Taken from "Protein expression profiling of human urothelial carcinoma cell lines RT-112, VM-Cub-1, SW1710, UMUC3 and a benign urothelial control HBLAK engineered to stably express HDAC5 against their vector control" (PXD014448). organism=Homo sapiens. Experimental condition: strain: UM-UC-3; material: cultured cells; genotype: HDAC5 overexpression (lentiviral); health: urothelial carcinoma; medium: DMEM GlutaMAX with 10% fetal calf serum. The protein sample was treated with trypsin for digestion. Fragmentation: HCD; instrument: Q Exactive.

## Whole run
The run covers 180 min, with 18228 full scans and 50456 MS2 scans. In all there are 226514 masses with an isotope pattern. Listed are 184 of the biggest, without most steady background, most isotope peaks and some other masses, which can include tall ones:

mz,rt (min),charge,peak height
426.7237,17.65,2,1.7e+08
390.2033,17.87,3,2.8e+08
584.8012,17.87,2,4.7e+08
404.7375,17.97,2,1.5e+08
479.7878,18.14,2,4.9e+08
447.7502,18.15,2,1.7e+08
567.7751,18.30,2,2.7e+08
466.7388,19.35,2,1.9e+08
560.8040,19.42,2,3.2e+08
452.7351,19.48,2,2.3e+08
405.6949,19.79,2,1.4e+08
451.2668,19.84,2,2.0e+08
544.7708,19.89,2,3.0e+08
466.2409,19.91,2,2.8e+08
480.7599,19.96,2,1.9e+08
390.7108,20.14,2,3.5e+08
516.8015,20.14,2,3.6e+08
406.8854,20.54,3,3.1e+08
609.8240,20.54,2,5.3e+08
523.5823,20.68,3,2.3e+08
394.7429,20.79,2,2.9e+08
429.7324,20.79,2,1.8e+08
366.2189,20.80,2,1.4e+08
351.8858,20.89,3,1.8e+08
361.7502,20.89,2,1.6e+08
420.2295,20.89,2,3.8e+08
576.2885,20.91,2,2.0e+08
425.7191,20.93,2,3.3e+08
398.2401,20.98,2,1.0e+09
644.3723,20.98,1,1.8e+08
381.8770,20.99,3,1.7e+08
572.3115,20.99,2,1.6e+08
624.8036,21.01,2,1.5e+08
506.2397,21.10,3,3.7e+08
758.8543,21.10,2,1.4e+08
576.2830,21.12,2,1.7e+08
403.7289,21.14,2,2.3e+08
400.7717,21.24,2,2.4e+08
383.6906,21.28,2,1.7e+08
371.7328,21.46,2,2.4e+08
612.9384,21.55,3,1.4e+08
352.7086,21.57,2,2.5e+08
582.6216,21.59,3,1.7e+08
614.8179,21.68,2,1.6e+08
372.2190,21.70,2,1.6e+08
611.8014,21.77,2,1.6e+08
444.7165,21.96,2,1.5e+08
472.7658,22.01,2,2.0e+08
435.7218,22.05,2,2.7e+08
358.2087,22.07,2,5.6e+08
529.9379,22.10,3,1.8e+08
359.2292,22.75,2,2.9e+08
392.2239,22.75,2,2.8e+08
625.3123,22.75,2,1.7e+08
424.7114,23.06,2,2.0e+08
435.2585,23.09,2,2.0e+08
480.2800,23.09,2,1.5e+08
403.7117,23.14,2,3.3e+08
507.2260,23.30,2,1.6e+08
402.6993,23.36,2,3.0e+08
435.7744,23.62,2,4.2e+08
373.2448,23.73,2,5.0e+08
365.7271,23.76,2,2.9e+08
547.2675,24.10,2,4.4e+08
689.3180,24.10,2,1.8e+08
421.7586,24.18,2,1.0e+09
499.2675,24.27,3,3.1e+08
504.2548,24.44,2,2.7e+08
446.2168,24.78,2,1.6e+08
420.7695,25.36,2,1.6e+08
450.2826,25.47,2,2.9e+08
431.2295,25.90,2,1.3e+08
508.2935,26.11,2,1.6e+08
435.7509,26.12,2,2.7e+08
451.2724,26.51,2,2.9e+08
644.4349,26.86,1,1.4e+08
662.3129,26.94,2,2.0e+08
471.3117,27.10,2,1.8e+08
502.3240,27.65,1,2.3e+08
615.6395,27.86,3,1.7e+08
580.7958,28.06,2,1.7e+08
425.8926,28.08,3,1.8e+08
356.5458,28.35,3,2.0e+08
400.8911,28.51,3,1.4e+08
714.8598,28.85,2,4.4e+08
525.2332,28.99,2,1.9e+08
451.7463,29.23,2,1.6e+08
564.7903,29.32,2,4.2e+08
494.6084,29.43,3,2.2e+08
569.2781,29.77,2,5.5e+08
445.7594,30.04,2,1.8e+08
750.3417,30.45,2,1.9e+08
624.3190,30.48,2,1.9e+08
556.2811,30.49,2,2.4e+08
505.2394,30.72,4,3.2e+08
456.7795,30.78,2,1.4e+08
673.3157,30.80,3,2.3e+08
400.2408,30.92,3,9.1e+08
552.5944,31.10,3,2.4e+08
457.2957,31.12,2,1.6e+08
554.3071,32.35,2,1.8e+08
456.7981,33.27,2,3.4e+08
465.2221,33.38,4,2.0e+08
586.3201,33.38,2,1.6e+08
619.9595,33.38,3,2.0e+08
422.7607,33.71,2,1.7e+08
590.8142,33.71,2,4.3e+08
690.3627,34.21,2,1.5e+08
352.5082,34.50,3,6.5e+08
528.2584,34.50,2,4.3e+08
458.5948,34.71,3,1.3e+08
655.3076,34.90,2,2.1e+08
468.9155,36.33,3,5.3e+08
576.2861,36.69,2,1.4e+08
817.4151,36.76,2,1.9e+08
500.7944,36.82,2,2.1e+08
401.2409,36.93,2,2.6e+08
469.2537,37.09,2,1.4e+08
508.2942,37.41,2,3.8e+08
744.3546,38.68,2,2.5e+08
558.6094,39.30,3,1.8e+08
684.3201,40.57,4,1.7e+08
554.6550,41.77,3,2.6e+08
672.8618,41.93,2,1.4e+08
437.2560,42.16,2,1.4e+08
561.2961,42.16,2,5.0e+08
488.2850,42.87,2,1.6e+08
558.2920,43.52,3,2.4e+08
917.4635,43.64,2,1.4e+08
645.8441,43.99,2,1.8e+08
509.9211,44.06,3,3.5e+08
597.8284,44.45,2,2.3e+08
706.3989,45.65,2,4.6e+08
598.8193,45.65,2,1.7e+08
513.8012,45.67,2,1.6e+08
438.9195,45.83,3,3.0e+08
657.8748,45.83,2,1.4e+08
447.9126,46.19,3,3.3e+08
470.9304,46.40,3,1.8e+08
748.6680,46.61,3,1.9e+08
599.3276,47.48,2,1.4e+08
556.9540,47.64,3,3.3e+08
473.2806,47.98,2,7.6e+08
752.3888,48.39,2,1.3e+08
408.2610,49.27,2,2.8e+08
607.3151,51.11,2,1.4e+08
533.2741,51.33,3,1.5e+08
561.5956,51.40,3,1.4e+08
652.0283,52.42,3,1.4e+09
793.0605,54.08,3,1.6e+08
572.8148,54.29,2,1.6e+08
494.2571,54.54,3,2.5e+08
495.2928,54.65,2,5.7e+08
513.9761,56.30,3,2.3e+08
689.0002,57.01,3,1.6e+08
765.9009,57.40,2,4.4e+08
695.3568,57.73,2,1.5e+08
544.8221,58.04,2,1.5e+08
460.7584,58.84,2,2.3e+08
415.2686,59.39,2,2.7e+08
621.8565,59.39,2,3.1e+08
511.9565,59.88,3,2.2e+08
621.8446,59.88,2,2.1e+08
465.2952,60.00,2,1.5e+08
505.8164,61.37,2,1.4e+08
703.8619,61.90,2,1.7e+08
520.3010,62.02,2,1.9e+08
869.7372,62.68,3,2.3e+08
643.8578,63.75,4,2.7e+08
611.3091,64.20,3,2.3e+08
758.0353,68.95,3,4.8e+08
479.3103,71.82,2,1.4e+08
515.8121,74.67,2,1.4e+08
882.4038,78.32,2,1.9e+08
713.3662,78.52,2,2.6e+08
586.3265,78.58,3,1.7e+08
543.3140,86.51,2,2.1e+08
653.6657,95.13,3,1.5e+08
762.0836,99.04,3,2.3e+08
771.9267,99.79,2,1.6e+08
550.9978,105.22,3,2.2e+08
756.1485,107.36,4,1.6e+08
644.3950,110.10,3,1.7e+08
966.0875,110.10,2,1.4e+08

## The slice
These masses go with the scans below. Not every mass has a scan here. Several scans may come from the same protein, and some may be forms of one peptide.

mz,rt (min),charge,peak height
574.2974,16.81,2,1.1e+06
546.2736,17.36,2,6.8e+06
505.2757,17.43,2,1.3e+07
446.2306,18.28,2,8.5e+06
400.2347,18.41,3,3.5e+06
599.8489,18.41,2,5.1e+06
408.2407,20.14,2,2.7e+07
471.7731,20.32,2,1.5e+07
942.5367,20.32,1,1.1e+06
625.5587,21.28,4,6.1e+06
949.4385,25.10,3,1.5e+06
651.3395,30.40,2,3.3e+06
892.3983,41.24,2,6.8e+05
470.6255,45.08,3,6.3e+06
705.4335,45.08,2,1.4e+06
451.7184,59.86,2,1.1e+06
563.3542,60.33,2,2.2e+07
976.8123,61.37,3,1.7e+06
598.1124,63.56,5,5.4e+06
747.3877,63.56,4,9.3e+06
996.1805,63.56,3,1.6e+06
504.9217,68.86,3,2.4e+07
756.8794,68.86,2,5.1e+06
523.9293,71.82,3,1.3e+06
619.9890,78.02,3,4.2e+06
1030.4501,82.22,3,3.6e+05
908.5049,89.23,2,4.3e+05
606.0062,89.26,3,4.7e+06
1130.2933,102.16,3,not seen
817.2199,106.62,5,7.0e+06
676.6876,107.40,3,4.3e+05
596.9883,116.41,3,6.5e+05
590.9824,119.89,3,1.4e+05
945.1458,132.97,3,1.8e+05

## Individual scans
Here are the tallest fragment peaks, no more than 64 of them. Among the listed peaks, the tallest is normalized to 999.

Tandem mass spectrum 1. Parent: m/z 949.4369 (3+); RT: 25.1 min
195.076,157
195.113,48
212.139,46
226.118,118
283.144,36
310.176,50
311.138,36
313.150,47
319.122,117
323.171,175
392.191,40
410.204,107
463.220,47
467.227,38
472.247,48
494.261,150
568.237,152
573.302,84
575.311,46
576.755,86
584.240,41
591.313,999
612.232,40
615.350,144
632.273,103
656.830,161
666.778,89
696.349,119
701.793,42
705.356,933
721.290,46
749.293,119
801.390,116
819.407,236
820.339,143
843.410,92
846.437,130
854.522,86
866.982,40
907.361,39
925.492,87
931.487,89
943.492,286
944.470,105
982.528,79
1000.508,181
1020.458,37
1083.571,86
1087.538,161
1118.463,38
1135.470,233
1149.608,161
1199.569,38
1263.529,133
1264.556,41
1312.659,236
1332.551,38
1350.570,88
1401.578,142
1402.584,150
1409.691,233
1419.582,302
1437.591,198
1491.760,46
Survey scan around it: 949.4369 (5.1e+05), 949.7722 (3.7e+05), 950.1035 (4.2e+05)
Fragment assignments:
y2 +YK	310.18
y4 +PS	494.26
y5 +P	591.31
y8 +PGT	846.44
y9 +P	943.49
y9++	472.25
y10 +G	1000.51
y11 +S	1087.54
y13 +PQ	1312.66
y13++	656.83
y14 +P	1409.69
y14++	705.36
b5	612.23
b6 +H	749.29
b7 +A	820.34
b8 +S	907.36
b9 +L	1020.46
b10 +D	1135.47
b10++	568.24
b11 +Q	1263.53
b11++	632.27
b12 +S	1350.57
b13 +S	1437.59
y5-H2O	573.30
y14-H2O++	696.35
b12-H2O	1332.55
b12-H2O++	666.78
b13-H2O	1419.58
a2	319.12
a5	584.24
int(PP)	195.11
int(PQ)	226.12
int(PQS)	313.15
int(PPQ)	323.17
int(SPPQ)	410.20
int(PPQSG)	467.23
Best candidate: C[Carbamidomethyl]WGAHHASLDQSSPPQSGPPGTPPSYK [secure]
Source protein: Histone deacetylase 5 (HDAC5, Q9UQL6)

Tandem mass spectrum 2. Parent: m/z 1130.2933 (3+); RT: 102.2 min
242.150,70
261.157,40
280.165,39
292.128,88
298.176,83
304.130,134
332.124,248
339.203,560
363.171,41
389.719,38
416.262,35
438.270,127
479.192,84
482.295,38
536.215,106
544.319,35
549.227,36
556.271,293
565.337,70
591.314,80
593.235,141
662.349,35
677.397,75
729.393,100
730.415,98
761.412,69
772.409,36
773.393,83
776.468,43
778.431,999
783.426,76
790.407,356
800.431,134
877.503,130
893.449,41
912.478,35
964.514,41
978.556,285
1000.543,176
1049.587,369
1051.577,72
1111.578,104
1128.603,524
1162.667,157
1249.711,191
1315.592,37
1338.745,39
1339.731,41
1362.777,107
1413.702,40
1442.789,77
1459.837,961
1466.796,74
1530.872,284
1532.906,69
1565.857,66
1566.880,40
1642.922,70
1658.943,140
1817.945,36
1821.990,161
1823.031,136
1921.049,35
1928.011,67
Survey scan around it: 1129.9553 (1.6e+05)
Fragment assignments:
y4	416.26
y5 +Q	544.32
y7 +PH	778.43
y7++	389.72
y8 +V	877.50
y9 +T	978.56
y10 +A	1049.59
y11 +L	1162.67
y12 +S	1249.71
y13 +L	1362.78
y14 +P	1459.84
y14++	730.42
y15 +A	1530.87
y16 +Q	1658.94
y17 +Y	1821.99
y18 +V	1921.05
b5	591.31
b6 +A	662.35
b7 +Q	790.41
b9 +PL	1000.54
b10 +Q	1128.60
b12 +PL	1338.75
b13 +Q	1466.80
b14 +V	1565.86
b14++	783.43
b17 +YQA	1928.01
b17++	964.51
y7-NH3	761.41
y14-NH3	1442.79
b7-H2O	772.41
b7-NH3	773.39
b10-NH3	1111.58
int(LQ)	242.15
int(LF)	261.16
int(PLS-H2O)	280.17
int(YQ)	292.13
int(PLS)	298.18
int(QPL)	339.20
int(PLQV)	438.27
int(PLSLA)	482.30
int(PLQPLQ)	677.40
int(PLQVYQ)	729.39
Best candidate: KLFSDAQPLQPLQVYQAPLSLATVPHQALGR at M+2 [secure]
Source protein: Histone deacetylase 5 (HDAC5, Q9UQL6)

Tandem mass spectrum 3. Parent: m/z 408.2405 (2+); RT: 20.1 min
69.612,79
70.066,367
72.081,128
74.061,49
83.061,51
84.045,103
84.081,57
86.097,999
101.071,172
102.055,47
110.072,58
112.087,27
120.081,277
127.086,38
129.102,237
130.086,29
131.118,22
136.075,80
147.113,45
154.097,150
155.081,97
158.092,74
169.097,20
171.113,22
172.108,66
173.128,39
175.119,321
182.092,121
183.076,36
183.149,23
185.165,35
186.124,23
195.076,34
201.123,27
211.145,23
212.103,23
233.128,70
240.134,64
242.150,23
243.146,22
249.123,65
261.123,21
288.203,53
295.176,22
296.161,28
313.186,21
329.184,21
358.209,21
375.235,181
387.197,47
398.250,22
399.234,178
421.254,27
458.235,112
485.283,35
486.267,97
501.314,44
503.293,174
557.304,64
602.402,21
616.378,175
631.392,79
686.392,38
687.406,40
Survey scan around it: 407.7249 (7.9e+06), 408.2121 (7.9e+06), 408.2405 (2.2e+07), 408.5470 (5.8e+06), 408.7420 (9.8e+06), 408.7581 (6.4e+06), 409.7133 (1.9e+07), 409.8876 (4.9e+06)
Fragment assignments:
y1 +R	175.12
y2 +L	288.20
y3 +S	375.24
y4 +Q	503.29
y5 +L	616.38
b3 +QAL	313.19
y1-NH3	158.09
y3-NH3	358.21
y4-H2O	485.28
y4-NH3	486.27
y4-H2O++	243.15
b2-H2O	182.09
b2-NH3	183.08
b3-H2O	295.18
b3-NH3	296.16
a1	101.07
a2	172.11
precursor-H2O++	399.23
int(SL-CO)	173.13
int(SL)	201.12
int(LQ)	242.15
int(LQS)	329.18
immonium Q-NH3	84.05
immonium L/I	86.10
immonium R-NH3	112.09
Best candidate: QALQSLR [secure]
Source protein: Histone deacetylase 5 (HDAC5, Q9UQL6)

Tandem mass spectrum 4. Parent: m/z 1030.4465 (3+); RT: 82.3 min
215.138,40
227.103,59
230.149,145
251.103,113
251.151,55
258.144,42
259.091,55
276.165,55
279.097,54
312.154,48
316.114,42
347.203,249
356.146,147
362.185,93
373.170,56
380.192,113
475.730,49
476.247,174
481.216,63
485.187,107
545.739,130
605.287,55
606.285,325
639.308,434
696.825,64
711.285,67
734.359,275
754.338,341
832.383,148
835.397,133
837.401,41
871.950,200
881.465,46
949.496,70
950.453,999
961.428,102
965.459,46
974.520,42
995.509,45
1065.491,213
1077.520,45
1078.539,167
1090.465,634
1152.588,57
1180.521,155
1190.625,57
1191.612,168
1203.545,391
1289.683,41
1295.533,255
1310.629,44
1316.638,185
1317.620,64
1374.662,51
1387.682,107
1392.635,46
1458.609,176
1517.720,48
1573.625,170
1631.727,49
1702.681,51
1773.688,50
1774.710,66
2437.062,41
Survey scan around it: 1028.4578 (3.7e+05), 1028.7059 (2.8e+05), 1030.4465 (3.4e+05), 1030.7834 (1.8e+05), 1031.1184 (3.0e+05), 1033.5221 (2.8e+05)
Fragment assignments:
y2 +TR	276.17
y3 +A	347.20
y4 +E	476.25
y5 +Y	639.31
y6 +D	754.34
y8 +PV	950.45
y8++	475.73
y9 +D	1065.49
y10 +D	1180.52
y11 +D	1295.53
y12 +Y	1458.61
y13 +D	1573.63
y14 +E	1702.68
y15 +A	1773.69
b2 +HL	251.15
b3 +E	380.19
b5 +PE	606.29
b7 +PE	832.38
b8 +E	961.43
b8++	481.22
b9 +E	1090.47
b9++	545.74
b10 +I	1203.55
b11 +I	1316.64
b12 +A	1387.68
b14 +ED	1631.73
y7-H2O	835.40
b3-H2O	362.19
int(EP)	227.10
int(DY-CO)	251.10
int(EE)	259.09
int(DY)	279.10
int(DPV)	312.15
int(AED)	316.11
int(EPE)	356.15
int(EPEE)	485.19
int(PEPEEE)	711.29
Best candidate: HLEPEPEEEIIAEDYDDDPVDYEATR [secure]
Source protein: Polyglutamine-binding protein 1 (PQBP1, O60828)

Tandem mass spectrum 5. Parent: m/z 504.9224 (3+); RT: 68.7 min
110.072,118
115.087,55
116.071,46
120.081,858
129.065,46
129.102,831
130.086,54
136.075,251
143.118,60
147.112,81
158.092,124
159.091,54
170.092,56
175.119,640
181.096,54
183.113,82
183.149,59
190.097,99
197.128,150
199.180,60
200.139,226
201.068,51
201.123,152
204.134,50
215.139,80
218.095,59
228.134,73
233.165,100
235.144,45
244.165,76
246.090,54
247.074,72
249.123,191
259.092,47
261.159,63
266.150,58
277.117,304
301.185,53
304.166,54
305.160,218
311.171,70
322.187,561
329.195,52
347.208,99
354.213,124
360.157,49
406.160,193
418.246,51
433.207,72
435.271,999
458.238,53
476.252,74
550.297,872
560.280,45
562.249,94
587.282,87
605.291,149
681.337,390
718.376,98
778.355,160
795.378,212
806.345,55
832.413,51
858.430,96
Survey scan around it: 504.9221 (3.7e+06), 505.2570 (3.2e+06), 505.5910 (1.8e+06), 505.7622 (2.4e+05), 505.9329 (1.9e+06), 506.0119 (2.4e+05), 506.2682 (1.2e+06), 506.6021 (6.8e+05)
Fragment assignments:
y1 +R	175.12
y2 +F	322.19
y3 +L	435.27
y4 +D	550.30
y5 +M	681.34
y6 +N	795.38
b2 +AK	200.14
b3 +F	347.21
b4 +E	476.25
b5 +E	605.29
b6 +L	718.38
b7 +N	832.41
y1-NH3	158.09
y2-NH3	305.16
y3-NH3	418.25
y6-NH3	778.36
b2-NH3	183.11
b3-H2O	329.20
b4-H2O	458.24
b5-H2O	587.28
int(NM-CO)	218.10
int(LN)	228.13
int(LF-CO)	233.17
int(NM)	246.09
int(MD)	247.07
int(FE-CO)	249.12
int(EE)	259.09
int(LF)	261.16
int(FE)	277.12
int(MDL)	360.16
int(FEE)	406.16
immonium F	120.08
Best candidate: AKFEELNMDLFR [secure]
Source protein: Endoplasmic reticulum chaperone BiP (HSPA5, P11021)

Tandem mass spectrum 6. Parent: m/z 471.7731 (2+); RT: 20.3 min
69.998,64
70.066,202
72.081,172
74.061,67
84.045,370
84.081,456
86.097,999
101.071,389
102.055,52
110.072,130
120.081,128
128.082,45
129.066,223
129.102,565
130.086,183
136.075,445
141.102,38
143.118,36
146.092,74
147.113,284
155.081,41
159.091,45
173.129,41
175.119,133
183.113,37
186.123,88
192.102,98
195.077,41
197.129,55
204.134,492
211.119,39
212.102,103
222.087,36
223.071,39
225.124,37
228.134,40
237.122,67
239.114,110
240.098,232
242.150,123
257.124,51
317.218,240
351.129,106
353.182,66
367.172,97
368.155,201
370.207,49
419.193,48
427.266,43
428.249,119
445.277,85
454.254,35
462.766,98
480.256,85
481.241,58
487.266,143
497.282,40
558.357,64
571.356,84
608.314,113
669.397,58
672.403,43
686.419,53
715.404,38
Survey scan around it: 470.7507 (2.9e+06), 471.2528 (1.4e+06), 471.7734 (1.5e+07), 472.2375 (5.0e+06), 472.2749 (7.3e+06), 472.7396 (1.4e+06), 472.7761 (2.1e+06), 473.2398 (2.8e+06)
Fragment assignments:
y1 +K	147.11
y2 +G	204.13
y3 +L	317.22
y4 +Q	445.28
y5 +L	558.36
y6 +Q	686.42
b2 +QQ	257.12
y1-H2O	129.10
y1-NH3	130.09
y2-H2O	186.12
y4-H2O	427.27
y4-NH3	428.25
y6-NH3	669.40
b2-H2O	239.11
b2-NH3	240.10
b3-H2O	367.17
b3-NH3	368.16
b4-H2O	480.26
b4-NH3	481.24
b5-H2O	608.31
a1	101.07
precursor-H2O++	462.77
int(QL)	242.15
int(QQL)	370.21
immonium Q-NH3	84.05
immonium K-NH3	84.08
immonium L/I	86.10
Best candidate: QQQLQLGK [secure]
Source protein: Histone deacetylase 5 (HDAC5, Q9UQL6)

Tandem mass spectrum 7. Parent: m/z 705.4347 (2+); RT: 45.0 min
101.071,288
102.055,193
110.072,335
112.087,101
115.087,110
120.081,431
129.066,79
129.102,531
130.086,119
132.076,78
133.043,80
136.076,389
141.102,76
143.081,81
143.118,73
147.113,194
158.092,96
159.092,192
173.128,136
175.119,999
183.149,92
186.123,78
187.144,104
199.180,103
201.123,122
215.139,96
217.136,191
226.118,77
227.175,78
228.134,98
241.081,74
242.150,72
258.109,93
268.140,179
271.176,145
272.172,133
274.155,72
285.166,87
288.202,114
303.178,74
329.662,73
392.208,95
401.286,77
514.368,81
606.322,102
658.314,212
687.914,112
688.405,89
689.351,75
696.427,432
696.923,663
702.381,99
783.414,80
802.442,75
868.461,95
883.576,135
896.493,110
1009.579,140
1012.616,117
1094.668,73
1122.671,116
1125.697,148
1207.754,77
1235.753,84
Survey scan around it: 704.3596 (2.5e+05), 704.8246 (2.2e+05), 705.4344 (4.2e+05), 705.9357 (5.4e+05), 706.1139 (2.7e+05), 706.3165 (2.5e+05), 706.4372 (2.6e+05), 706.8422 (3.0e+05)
Fragment assignments:
y1 +R	175.12
y2 +L	288.20
y3 +I	401.29
y4 +L	514.37
y7 +QQL	883.58
y8 +E	1012.62
y9 +L	1125.70
b2 +QR	285.17
b6	783.41
b6++	392.21
b7 +L	896.49
b8 +L	1009.58
b9 +I	1122.67
b10 +L	1235.75
y1-NH3	158.09
y2-NH3	271.18
b2-NH3	268.14
a1	101.07
a9	1094.67
a10	1207.75
precursor-H2O++	696.43
precursor-NH3++	696.92
int(LL-CO)	199.18
int(LL)	227.18
int(QL)	242.15
int(EQ)	258.11
immonium E	102.06
immonium R-NH3	112.09
Best candidate: QRLEQQLLILR [secure]
Source protein: Histone deacetylase 5 (HDAC5, Q9UQL6)

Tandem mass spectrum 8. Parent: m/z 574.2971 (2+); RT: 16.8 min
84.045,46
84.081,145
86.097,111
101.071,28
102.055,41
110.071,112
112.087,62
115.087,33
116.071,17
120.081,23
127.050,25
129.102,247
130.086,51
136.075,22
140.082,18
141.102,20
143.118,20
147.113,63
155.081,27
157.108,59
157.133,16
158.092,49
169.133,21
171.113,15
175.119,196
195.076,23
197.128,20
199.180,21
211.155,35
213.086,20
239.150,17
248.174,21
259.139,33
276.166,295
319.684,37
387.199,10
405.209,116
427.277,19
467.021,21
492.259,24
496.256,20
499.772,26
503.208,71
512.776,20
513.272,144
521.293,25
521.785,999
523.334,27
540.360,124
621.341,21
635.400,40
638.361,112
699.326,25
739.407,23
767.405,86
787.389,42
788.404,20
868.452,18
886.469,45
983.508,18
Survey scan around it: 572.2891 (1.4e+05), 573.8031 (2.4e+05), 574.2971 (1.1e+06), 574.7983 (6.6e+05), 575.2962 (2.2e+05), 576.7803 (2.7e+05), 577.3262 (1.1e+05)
Fragment assignments: none made
Best candidate: no confident match

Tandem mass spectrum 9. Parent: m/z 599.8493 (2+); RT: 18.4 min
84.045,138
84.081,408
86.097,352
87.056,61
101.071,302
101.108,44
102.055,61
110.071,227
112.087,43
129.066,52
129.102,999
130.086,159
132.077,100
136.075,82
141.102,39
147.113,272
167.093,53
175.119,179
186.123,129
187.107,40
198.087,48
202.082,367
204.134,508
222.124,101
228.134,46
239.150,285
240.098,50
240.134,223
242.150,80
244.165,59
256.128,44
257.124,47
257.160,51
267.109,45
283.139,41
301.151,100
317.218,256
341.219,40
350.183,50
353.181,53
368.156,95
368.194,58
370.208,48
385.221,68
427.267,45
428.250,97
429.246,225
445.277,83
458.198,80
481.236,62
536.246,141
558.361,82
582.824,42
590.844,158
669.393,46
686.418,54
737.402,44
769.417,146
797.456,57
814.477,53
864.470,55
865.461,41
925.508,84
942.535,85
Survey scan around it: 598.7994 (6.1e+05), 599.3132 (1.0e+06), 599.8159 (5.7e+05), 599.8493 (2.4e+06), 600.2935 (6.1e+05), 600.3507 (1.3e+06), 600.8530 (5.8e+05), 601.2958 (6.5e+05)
Compared with scan 6, this peptide measures about 256.15 Da heavier. The peaks in common include scan 6's y1, y2, y3, y4, y5 and y6.
Fragment assignments:
y1 +K	147.11
y2 +G	204.13
y3 +L	317.22
y4 +Q	445.28
y5 +L	558.36
y6 +Q	686.42
y7 +Q	814.48
y8 +Q	942.54
b2 +QK	257.16
b3 +Q	385.22
y1-H2O	129.10
y1-NH3	130.09
y2-H2O	186.12
y2-NH3	187.11
y4-H2O	427.27
y4-NH3	428.25
y6-NH3	669.39
y7-NH3	797.46
y8-NH3	925.51
b2-H2O	239.15
b2-NH3	240.13
b3-NH3	368.19
b7-H2O	864.47
a1	101.07
precursor-H2O++	590.84
int(QL)	242.15
int(QQ)	257.12
int(QQL)	370.21
immonium Q-NH3	84.05
immonium K-NH3	84.08
immonium L/I	86.10
immonium K	101.11
Best candidate: QKQQQLQLGK [secure]
Source protein: Histone deacetylase 5 (HDAC5, Q9UQL6)

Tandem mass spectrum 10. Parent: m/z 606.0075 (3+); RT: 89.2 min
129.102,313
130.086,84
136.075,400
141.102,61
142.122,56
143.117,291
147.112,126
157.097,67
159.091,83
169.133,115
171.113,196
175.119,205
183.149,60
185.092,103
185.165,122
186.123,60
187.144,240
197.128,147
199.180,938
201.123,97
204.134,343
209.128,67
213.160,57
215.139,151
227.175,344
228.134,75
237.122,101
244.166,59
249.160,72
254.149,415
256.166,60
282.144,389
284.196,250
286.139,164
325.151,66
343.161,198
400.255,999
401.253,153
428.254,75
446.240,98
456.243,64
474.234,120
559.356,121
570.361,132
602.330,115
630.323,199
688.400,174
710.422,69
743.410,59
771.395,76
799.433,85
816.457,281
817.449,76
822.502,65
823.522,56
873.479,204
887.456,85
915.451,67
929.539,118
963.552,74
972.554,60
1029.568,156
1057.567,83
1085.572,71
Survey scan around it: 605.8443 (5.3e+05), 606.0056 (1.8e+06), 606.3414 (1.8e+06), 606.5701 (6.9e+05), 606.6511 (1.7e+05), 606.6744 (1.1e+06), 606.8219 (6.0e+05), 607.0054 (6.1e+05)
Fragment assignments:
y1 +R	175.12
y3++ +EI	209.13
b2 +GI	171.11
b6	710.42
b7 +Y	873.48
b8 +R	1029.57
a2	143.12
immonium Y	136.08
Best candidate: GIFVHRYRDAIAEIR [probable]
Source protein: Cohesin subunit SA-1 (STAG1, Q8WVM7)

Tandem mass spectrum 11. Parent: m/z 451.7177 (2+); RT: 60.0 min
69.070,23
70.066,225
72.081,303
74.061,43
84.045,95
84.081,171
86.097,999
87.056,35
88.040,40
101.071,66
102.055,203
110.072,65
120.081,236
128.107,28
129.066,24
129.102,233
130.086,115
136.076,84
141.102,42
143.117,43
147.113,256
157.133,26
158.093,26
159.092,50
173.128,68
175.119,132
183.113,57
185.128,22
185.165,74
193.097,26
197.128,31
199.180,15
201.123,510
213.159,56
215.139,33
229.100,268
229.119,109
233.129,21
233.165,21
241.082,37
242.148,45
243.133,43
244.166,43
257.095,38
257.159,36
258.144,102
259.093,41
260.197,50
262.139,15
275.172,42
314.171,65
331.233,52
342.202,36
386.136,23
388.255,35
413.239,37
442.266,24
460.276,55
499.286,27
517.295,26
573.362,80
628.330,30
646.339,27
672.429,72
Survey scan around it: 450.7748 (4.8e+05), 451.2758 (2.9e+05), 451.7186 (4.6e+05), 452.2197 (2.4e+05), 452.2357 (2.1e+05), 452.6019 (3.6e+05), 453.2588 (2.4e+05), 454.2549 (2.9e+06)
Fragment assignments:
y1 +K	147.11
y2 +Q	275.17
y3 +L	388.26
y4 +E	517.30
y5 +E	646.34
b2 +C[Pyro-carbamidomethyl]L	257.10
b3 +E	386.14
y1-H2O	129.10
y1-NH3	130.09
y2-H2O	257.16
y2-NH3	258.14
y4-H2O	499.29
y5-H2O	628.33
a2	229.10
immonium E-H2O	84.05
immonium K-NH3	84.08
immonium L/I	86.10
immonium Q	101.07
immonium E	102.06
Best candidate: C[Pyro-carbamidomethyl]LEELQK [favoured]
Source protein: Proteasome subunit beta type-2 (PSMB2, P49721), if the peptide is right

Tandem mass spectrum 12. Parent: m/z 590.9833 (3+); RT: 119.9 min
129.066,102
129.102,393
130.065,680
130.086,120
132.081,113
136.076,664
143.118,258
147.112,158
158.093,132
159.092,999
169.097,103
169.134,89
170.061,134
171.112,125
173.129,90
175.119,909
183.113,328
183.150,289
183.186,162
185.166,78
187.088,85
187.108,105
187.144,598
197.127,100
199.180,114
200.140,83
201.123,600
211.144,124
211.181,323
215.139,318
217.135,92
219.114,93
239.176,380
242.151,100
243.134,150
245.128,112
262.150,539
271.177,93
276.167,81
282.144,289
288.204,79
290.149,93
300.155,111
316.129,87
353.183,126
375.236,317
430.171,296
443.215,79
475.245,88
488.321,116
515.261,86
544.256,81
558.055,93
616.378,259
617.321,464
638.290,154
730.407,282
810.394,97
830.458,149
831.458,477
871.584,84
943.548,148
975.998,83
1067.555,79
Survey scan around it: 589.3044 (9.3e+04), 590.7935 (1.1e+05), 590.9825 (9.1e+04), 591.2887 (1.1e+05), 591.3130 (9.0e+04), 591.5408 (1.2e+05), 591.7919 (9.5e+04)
Fragment assignments:
y1 +R	175.12
y2 +L	288.20
y5 +EEA	617.32
y6 +L	730.41
y7 +T	831.46
b2 +WE	316.13
b3 +N	430.17
y1-NH3	158.09
y2-NH3	271.18
y5-H2O++	300.16
int(LEEA)	443.22
immonium W	159.09
Best candidate: WENLPLWTLEEALR at M+1 [secure]
Source protein: Terminal nucleotidyltransferase 4B (TENT4B, Q8NDF8)

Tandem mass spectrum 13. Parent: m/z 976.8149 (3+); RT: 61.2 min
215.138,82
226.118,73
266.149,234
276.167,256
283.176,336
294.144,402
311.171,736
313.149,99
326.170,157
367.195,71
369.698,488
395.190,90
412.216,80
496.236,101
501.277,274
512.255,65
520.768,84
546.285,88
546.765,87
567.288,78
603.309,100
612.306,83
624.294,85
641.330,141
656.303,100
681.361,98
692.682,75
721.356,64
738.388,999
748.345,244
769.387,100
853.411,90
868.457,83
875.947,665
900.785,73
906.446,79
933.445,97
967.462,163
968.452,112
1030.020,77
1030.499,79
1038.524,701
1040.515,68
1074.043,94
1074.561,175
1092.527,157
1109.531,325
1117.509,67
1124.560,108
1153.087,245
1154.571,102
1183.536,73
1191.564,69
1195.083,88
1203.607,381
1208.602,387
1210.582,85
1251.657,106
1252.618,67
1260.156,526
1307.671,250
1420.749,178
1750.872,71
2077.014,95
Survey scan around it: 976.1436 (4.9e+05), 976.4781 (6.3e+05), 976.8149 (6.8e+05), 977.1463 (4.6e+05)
Fragment assignments: none made
Best candidate: unassigned

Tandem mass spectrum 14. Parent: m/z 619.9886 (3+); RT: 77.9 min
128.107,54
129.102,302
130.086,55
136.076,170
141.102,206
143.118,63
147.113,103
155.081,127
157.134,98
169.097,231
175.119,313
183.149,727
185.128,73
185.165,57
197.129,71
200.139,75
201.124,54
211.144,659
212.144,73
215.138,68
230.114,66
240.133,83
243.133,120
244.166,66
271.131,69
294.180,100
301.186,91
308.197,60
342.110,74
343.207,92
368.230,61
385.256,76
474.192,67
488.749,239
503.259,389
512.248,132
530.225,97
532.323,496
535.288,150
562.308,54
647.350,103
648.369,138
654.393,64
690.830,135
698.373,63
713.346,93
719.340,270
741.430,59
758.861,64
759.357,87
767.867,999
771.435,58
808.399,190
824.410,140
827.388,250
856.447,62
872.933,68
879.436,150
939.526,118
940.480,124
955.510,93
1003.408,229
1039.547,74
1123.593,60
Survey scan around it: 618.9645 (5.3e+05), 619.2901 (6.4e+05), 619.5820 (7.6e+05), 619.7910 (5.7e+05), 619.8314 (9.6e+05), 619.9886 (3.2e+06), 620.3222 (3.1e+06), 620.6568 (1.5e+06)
Fragment assignments:
y1 +R	175.12
y3 +PL	385.26
y4 +F	532.32
y5 +D	647.35
y8++ +SRD	503.26
y11++ +PYD	690.83
y12++ +G	719.34
y13++ +P	767.87
y13+++	512.25
y14++ +L	824.41
y15++ +P	872.93
b2 +LP	211.14
b9	940.48
y3-NH3	368.23
y13-H2O++	758.86
y13-NH3++	759.36
a2	183.15
int(PG)	155.08
int(PLP)	308.20
int(DSRD)	474.19
int(PGPYD)	530.23
immonium Y	136.08
Best candidate: LPLPGPYDSRDDFPLR [secure]
Source protein: Histone deacetylase 5 (HDAC5, Q9UQL6)

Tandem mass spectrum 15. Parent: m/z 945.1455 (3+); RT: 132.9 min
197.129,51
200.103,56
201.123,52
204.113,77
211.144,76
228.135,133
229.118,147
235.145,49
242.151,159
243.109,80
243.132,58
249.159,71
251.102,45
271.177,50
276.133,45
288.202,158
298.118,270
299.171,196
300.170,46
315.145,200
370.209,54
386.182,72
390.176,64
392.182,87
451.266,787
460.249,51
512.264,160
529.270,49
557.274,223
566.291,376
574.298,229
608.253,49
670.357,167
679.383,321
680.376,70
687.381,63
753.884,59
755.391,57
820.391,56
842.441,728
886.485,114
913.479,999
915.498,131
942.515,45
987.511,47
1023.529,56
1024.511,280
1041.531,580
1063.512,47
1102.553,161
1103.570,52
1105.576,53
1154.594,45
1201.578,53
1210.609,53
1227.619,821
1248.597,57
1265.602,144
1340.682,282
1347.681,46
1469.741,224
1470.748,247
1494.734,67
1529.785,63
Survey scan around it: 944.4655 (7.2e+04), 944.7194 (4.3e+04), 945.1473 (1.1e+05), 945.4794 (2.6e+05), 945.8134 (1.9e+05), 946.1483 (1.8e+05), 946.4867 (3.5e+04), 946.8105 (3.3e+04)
Fragment assignments:
y2 +LR	288.20
y3 +Y	451.27
y4 +D	566.29
y5 +L	679.38
y6 +Y	842.44
y7 +A	913.48
y8 +Q	1041.53
y9 +W	1227.62
y10 +I	1340.68
y11 +E	1469.74
b3 +ALN	299.17
b4 +A	370.21
b6 +GF	574.30
b7 +I	687.38
b9 +QA	886.49
b10 +T	987.51
b11 +D	1102.55
b12 +Y	1265.60
y8-H2O	1023.53
y8-NH3	1024.51
y8-H2O++	512.26
b6-NH3	557.27
b7-NH3	670.36
b12-NH3	1248.60
a3	271.18
int(QA)	200.10
int(VE-CO)	201.12
int(LN)	228.14
int(VE)	229.12
int(IQ)	242.15
int(NAG)	243.11
int(EI)	243.13
int(AGF)	276.13
int(IW)	300.17
int(WQ)	315.15
int(WQA)	386.18
int(NAGF)	390.18
int(YVE)	392.18
y11 13C	1470.75
Best candidate: ALNAGFIQATDYVEIWQAYLDYLR [secure]
Source protein: Spliceosome associated factor 3, U4/U6 recycling protein (SART3, Q15020)

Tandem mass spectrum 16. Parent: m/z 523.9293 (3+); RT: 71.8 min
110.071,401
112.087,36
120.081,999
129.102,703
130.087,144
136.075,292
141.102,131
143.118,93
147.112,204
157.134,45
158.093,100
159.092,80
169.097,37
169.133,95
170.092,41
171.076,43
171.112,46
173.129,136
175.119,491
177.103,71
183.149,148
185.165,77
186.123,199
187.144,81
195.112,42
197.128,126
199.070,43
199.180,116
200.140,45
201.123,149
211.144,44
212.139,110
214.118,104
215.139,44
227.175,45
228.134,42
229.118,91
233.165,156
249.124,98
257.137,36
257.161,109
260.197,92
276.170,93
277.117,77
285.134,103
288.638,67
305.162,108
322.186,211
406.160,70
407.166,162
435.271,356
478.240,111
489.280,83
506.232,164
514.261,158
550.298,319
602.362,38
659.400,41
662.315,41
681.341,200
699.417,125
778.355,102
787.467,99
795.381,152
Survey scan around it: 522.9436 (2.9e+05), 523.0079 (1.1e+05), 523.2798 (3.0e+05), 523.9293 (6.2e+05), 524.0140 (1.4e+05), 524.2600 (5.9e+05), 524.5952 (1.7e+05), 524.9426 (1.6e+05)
Against scan 5, this peptide measures about 57.02 Da heavier. Shared peaks include scan 5's y1, y2, y3, y4, y5 and y6. Shifted by that mass: that scan's b2 to 257.16, b5 to 662.32.
Fragment assignments:
y1 +R	175.12
y2 +F	322.19
y3 +L	435.27
y4 +D	550.30
y5 +M	681.34
y6 +N	795.38
b2 +[Carbamidomethyl]-AK	257.16
b5 +FEE	662.32
y1-NH3	158.09
y2-NH3	305.16
y6-NH3	778.36
b2-H2O++	120.08
int(FEE)	406.16
immonium R-NH3	112.09
Best candidate: [Carbamidomethyl]-AKFEELNMDLFR [favoured]; else AK[Carbamidomethyl]FEELNMDLFR [outside chance]
Source protein: Endoplasmic reticulum chaperone BiP (HSPA5, P11021), if the peptide is right

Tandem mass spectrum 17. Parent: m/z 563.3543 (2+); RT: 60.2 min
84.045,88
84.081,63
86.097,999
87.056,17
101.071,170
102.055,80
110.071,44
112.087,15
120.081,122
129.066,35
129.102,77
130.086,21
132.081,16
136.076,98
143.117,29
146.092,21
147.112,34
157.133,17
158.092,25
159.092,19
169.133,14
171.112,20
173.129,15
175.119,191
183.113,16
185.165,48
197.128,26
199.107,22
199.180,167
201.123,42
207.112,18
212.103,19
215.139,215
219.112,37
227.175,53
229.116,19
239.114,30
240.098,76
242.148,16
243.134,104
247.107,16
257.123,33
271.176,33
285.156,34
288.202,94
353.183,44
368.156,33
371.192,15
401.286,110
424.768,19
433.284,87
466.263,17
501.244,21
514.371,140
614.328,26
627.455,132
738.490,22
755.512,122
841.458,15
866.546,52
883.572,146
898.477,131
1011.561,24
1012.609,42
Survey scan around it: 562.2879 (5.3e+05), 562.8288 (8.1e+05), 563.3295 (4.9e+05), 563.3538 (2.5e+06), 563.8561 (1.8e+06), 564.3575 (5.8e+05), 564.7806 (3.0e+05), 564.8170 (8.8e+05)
Relative to scan 7, this peptide measures about 284.16 Da lighter. The peaks in common include scan 7's y1, y2, y3, y4, y7 and y8.
Fragment assignments:
y1 +R	175.12
y2 +L	288.20
y3 +I	401.29
y4 +L	514.37
y5 +L	627.46
y6 +Q	755.51
y7 +Q	883.57
y8 +E	1012.61
b2 +LE	243.13
b3 +Q	371.19
y1-NH3	158.09
y2-NH3	271.18
y6-NH3	738.49
y7-NH3	866.55
b3-H2O	353.18
a2	215.14
int(LL-CO)	199.18
int(LL)	227.18
int(QL)	242.15
int(QQ)	257.12
immonium E-H2O	84.05
immonium L/I	86.10
immonium Q	101.07
immonium E	102.06
immonium R-NH3	112.09
Best candidate: LEQQLLILR [secure]
Source protein: Histone deacetylase 5 (HDAC5, Q9UQL6)

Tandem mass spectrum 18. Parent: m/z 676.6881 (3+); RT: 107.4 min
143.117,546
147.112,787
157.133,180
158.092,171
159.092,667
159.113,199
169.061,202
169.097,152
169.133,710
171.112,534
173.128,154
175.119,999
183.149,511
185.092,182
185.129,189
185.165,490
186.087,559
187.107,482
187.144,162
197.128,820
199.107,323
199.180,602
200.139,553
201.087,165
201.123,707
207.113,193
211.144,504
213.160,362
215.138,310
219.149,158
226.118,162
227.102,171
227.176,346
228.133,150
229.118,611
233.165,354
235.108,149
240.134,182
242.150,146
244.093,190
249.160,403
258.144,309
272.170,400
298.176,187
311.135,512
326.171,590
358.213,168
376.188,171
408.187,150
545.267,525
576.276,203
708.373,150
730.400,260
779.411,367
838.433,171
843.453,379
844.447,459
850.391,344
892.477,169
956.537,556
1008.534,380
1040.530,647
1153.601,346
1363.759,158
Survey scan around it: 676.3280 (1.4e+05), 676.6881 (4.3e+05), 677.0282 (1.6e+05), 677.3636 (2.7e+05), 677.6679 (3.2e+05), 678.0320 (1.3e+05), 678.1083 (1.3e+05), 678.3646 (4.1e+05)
Fragment assignments:
y1 +R	175.12
y2 +P	272.17
y6	708.37
y7 +A	779.41
y9 +NF	1040.53
y10 +L	1153.60
y12 +PL	1363.76
b2 +VS	187.11
y1-NH3	158.09
b2-H2O	169.10
a2	159.11
Best candidate: VSDYISPLLNFAAEHVPR [probable]
Source protein: Ectonucleoside triphosphate diphosphohydrolase 4 (ENTPD4, Q9Y227)

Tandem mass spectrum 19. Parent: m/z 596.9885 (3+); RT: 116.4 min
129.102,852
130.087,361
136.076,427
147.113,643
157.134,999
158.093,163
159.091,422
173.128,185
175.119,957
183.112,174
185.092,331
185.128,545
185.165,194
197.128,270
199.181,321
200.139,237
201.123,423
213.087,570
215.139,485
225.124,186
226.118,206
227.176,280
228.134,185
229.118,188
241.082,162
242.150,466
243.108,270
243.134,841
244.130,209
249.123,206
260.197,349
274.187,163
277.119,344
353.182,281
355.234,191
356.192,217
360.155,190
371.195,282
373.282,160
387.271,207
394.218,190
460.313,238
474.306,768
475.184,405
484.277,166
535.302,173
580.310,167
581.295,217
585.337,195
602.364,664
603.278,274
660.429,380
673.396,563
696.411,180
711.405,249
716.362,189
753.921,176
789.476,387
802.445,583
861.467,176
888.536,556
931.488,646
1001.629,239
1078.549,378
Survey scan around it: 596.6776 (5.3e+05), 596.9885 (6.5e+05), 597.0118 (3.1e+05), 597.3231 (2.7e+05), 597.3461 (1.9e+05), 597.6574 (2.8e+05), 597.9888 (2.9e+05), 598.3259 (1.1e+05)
Fragment assignments:
y1 +R	175.12
y2 +V	274.19
y3 +L	387.27
y4 +S	474.31
y5 +Q	602.36
y6 +A	673.40
y7 +E	802.45
y8 +E	931.49
y9 +F	1078.55
b2 +IE	243.13
b4 +IQ	484.28
b6 +NI	711.41
y1-NH3	158.09
y5-NH3	585.34
b2-H2O	225.12
b5-H2O	580.31
b5-NH3	581.30
a2	215.14
int(EIQ-H2O)	353.18
int(IQN)	356.19
int(EIQ)	371.20
Best candidate: IEIQNIFEEAQSLVR [secure]
Source protein: BAG family molecular chaperone regulator 5 (BAG5, Q9UL15)

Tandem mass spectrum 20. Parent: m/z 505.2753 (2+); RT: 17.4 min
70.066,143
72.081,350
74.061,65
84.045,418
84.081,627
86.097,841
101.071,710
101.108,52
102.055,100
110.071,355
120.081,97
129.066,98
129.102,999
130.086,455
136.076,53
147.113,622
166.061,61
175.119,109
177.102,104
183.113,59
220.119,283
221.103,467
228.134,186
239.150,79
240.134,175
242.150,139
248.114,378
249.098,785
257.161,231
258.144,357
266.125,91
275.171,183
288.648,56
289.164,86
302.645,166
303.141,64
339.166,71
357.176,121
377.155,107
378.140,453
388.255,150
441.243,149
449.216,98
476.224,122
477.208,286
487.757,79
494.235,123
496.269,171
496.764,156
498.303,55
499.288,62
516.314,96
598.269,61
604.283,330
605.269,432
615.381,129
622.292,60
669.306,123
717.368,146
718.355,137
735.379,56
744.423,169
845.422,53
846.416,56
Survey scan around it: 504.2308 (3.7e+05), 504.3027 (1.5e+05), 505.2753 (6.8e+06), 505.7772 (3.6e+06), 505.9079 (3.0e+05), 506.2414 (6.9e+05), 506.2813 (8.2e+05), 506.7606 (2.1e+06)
Fragment assignments:
y1 +K	147.11
y2 +Q	275.17
y3 +L	388.26
y4 +Q	516.31
y5 +V	615.38
y6 +E	744.42
y7++ +H	441.24
b2 +QH	266.13
b4 +EV	494.24
b5 +Q	622.29
b6 +L	735.38
y1-H2O	129.10
y1-NH3	130.09
y2-H2O	257.16
y2-NH3	258.14
y4-H2O	498.30
y4-NH3	499.29
b2-H2O	248.11
b2-NH3	249.10
b3-H2O	377.16
b3-NH3	378.14
b4-H2O	476.22
b4-NH3	477.21
b5-H2O	604.28
b5-NH3	605.27
b5-H2O++	302.65
b6-H2O	717.37
b6-NH3	718.36
b7-H2O	845.42
b7-NH3	846.42
a1	101.07
precursor-H2O++	496.27
precursor-NH3++	496.76
int(VQ)	228.13
int(QL)	242.15
int(EVQ-H2O)	339.17
int(EVQ)	357.18
immonium V	72.08
immonium E-H2O	84.05
immonium K-NH3	84.08
immonium L/I	86.10
immonium K	101.11
immonium E	102.06
immonium H	110.07
Best candidate: QHEVQLQK [secure]
Source protein: Histone deacetylase 5 (HDAC5, Q9UQL6)

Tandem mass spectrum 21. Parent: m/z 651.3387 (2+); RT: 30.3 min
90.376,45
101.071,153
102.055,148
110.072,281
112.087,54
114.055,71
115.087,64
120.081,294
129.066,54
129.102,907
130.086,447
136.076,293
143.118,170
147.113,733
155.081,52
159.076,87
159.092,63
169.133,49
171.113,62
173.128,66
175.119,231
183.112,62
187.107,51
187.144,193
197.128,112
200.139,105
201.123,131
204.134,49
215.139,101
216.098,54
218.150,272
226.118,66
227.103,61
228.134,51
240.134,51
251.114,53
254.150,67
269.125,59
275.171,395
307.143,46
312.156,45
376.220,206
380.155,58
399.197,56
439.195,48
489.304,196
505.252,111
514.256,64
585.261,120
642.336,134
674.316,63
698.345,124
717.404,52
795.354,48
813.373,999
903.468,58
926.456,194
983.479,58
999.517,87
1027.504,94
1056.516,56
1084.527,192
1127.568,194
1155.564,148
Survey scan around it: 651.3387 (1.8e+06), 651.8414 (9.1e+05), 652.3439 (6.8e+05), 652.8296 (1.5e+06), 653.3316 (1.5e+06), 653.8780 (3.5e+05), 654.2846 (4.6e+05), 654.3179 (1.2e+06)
Fragment assignments:
y1 +K	147.11
y2 +A	218.15
y3 +G	275.17
y4 +T	376.22
y5 +L	489.30
b1 +[Acetyl]-A	114.06
b3 +ER	399.20
b5 +GE	585.26
b6 +L	698.35
b7 +D	813.37
b8 +L	926.46
b9 +T	1027.50
b9++	514.26
b10 +G	1084.53
b11 +A	1155.56
y1-H2O	129.10
y1-NH3	130.09
y2-H2O	200.14
y2-NH3	201.12
b4-NH3	439.20
b9-H2O++	505.25
a11	1127.57
precursor-H2O++	642.34
int(GA-CO)	101.07
int(GA)	129.07
int(TG)	159.08
int(LT-CO)	187.14
int(LT-H2O)	197.13
int(LT)	215.14
immonium E	102.06
immonium R-NH3	112.09
Best candidate: [Acetyl]-AERGELDLTGAK [secure]
Source protein: General transcription factor IIF subunit 2 (GTF2F2, P13984)

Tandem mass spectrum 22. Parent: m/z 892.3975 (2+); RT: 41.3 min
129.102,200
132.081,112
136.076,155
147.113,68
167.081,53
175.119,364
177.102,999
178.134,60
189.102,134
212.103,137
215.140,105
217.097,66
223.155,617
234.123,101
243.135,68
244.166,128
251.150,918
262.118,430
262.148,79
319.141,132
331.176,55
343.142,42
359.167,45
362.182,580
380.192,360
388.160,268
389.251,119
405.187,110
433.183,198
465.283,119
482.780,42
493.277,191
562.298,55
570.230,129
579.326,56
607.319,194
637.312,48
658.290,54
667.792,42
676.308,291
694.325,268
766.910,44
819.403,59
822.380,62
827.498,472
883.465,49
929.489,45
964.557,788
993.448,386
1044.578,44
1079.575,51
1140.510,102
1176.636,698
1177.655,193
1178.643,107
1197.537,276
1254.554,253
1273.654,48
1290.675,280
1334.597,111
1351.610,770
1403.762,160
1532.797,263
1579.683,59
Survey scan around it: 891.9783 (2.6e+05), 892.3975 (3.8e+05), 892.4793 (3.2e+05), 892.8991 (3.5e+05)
Fragment assignments:
y1 +R	175.12
y2 +S	262.15
y6	637.31
y7 +G	694.33
y8 +Q	822.38
y10 +GN	993.45
y11 +F	1140.51
y12 +G	1197.54
y13 +G	1254.55
y14 +P	1351.61
y14++	676.31
y17 +GGN	1579.68
b2 +[Carbamidomethyl]-FG	262.12
b3 +G	319.14
b4 +N	433.18
y3-NH3	359.17
y14-NH3	1334.60
y14-NH3++	667.79
b6-NH3	570.23
a1	177.10
a2	234.12
a4	405.19
int(PGG)	212.10
Best candidate: [Carbamidomethyl]-FGGNPGGFGNQGGFGNSR [probable]
Source protein: TAR DNA-binding protein 43 (TARDBP, Q13148)

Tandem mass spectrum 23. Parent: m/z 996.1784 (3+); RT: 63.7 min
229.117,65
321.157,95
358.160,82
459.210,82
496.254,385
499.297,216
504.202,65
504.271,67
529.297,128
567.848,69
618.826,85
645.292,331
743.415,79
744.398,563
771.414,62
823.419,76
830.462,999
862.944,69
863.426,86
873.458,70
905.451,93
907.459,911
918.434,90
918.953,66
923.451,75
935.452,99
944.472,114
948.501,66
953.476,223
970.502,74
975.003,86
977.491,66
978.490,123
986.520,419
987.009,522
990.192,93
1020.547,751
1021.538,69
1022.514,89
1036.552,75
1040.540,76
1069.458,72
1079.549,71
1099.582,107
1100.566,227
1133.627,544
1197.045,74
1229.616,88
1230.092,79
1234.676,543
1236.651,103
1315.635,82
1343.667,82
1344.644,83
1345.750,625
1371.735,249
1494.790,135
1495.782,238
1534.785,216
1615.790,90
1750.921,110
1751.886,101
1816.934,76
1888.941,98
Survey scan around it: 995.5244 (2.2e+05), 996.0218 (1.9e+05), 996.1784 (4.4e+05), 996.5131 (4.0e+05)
Fragment assignments:
y4	499.30
y7 +GTS	744.40
y8 +Y	907.46
y9 +L	1020.55
y10 +L	1133.63
y11 +T	1234.68
y12 +H	1371.74
y13 +Y	1534.79
y16++ +HSE	944.47
y21++	1229.62
y23++ +LD	1343.67
y25+++ +AT	953.48
b5	529.30
b7 +EI	771.41
b10 +QTV	1099.58
b11 +H	1236.65
b11++	618.83
b14 +SEY	1615.79
b18++	1040.54
y14-H2O++	823.42
y16-H2O++	935.45
b6-NH3++	321.16
b16-H2O++	918.43
int(LD)	229.12
int(LDE)	358.16
int(TLDE)	459.21
Best candidate: KATLDEIQTVHSEYHTLLYGTSPLNR [secure]
Source protein: Histone deacetylase 5 (HDAC5, Q9UQL6)

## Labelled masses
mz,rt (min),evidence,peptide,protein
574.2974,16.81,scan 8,unassigned,-
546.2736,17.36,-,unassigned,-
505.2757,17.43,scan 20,QHEVQLQK,HDAC5
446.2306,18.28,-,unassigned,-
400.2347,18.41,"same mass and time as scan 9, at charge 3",QKQQQLQLGK,HDAC5
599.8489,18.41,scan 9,QKQQQLQLGK,HDAC5
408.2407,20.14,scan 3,QALQSLR,HDAC5
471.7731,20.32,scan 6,QQQLQLGK,HDAC5
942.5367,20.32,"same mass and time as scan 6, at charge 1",QQQLQLGK,HDAC5
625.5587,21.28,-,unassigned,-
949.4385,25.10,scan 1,C[Carbamidomethyl]WGAHHASLDQSSPPQSGPPGTPPSYK,HDAC5
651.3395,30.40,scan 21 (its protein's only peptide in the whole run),[Acetyl]-AERGELDLTGAK,GTF2F2 (rests on one peptide)
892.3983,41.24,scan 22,[Carbamidomethyl]-FGGNPGGFGNQGGFGNSR,TARDBP
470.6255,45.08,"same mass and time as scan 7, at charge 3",QRLEQQLLILR,HDAC5
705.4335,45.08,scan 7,QRLEQQLLILR,HDAC5
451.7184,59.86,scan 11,C[Pyro-carbamidomethyl]LEELQK (uncertain),"PSMB2, if the peptide is right"
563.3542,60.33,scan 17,LEQQLLILR,HDAC5
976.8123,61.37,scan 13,unassigned,-
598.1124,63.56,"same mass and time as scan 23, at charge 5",KATLDEIQTVHSEYHTLLYGTSPLNR,HDAC5
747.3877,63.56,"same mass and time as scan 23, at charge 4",KATLDEIQTVHSEYHTLLYGTSPLNR,HDAC5
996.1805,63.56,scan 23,KATLDEIQTVHSEYHTLLYGTSPLNR,HDAC5
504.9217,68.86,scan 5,AKFEELNMDLFR,HSPA5
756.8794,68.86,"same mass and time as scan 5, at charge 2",AKFEELNMDLFR,HSPA5
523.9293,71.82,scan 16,[Carbamidomethyl]-AKFEELNMDLFR (uncertain),"HSPA5, if the peptide is right"
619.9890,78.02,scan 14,LPLPGPYDSRDDFPLR,HDAC5
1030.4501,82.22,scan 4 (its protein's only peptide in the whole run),HLEPEPEEEIIAEDYDDDPVDYEATR,PQBP1 (rests on one peptide)
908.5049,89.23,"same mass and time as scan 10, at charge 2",GIFVHRYRDAIAEIR,STAG1
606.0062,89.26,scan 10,GIFVHRYRDAIAEIR,STAG1
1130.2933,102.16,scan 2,KLFSDAQPLQPLQVYQAPLSLATVPHQALGR at M+2,HDAC5
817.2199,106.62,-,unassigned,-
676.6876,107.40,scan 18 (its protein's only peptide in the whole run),VSDYISPLLNFAAEHVPR,ENTPD4 (rests on one peptide)
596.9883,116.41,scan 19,IEIQNIFEEAQSLVR,BAG5
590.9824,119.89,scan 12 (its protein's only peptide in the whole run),WENLPLWTLEEALR at M+1,TENT4B (rests on one peptide)
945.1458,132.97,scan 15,ALNAGFIQATDYVEIWQAYLDYLR,SART3

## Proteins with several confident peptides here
- Scans 1, 2, 3, 6, 7, 9, 14, 17, 20 and 23: 10 peptides of Histone deacetylase 5 (HDAC5, Q9UQL6). These scans cover residues 108-115, 158-168, 213-255, 402-408, 524-533, 628-658 and 734-759 of its 1122 residues.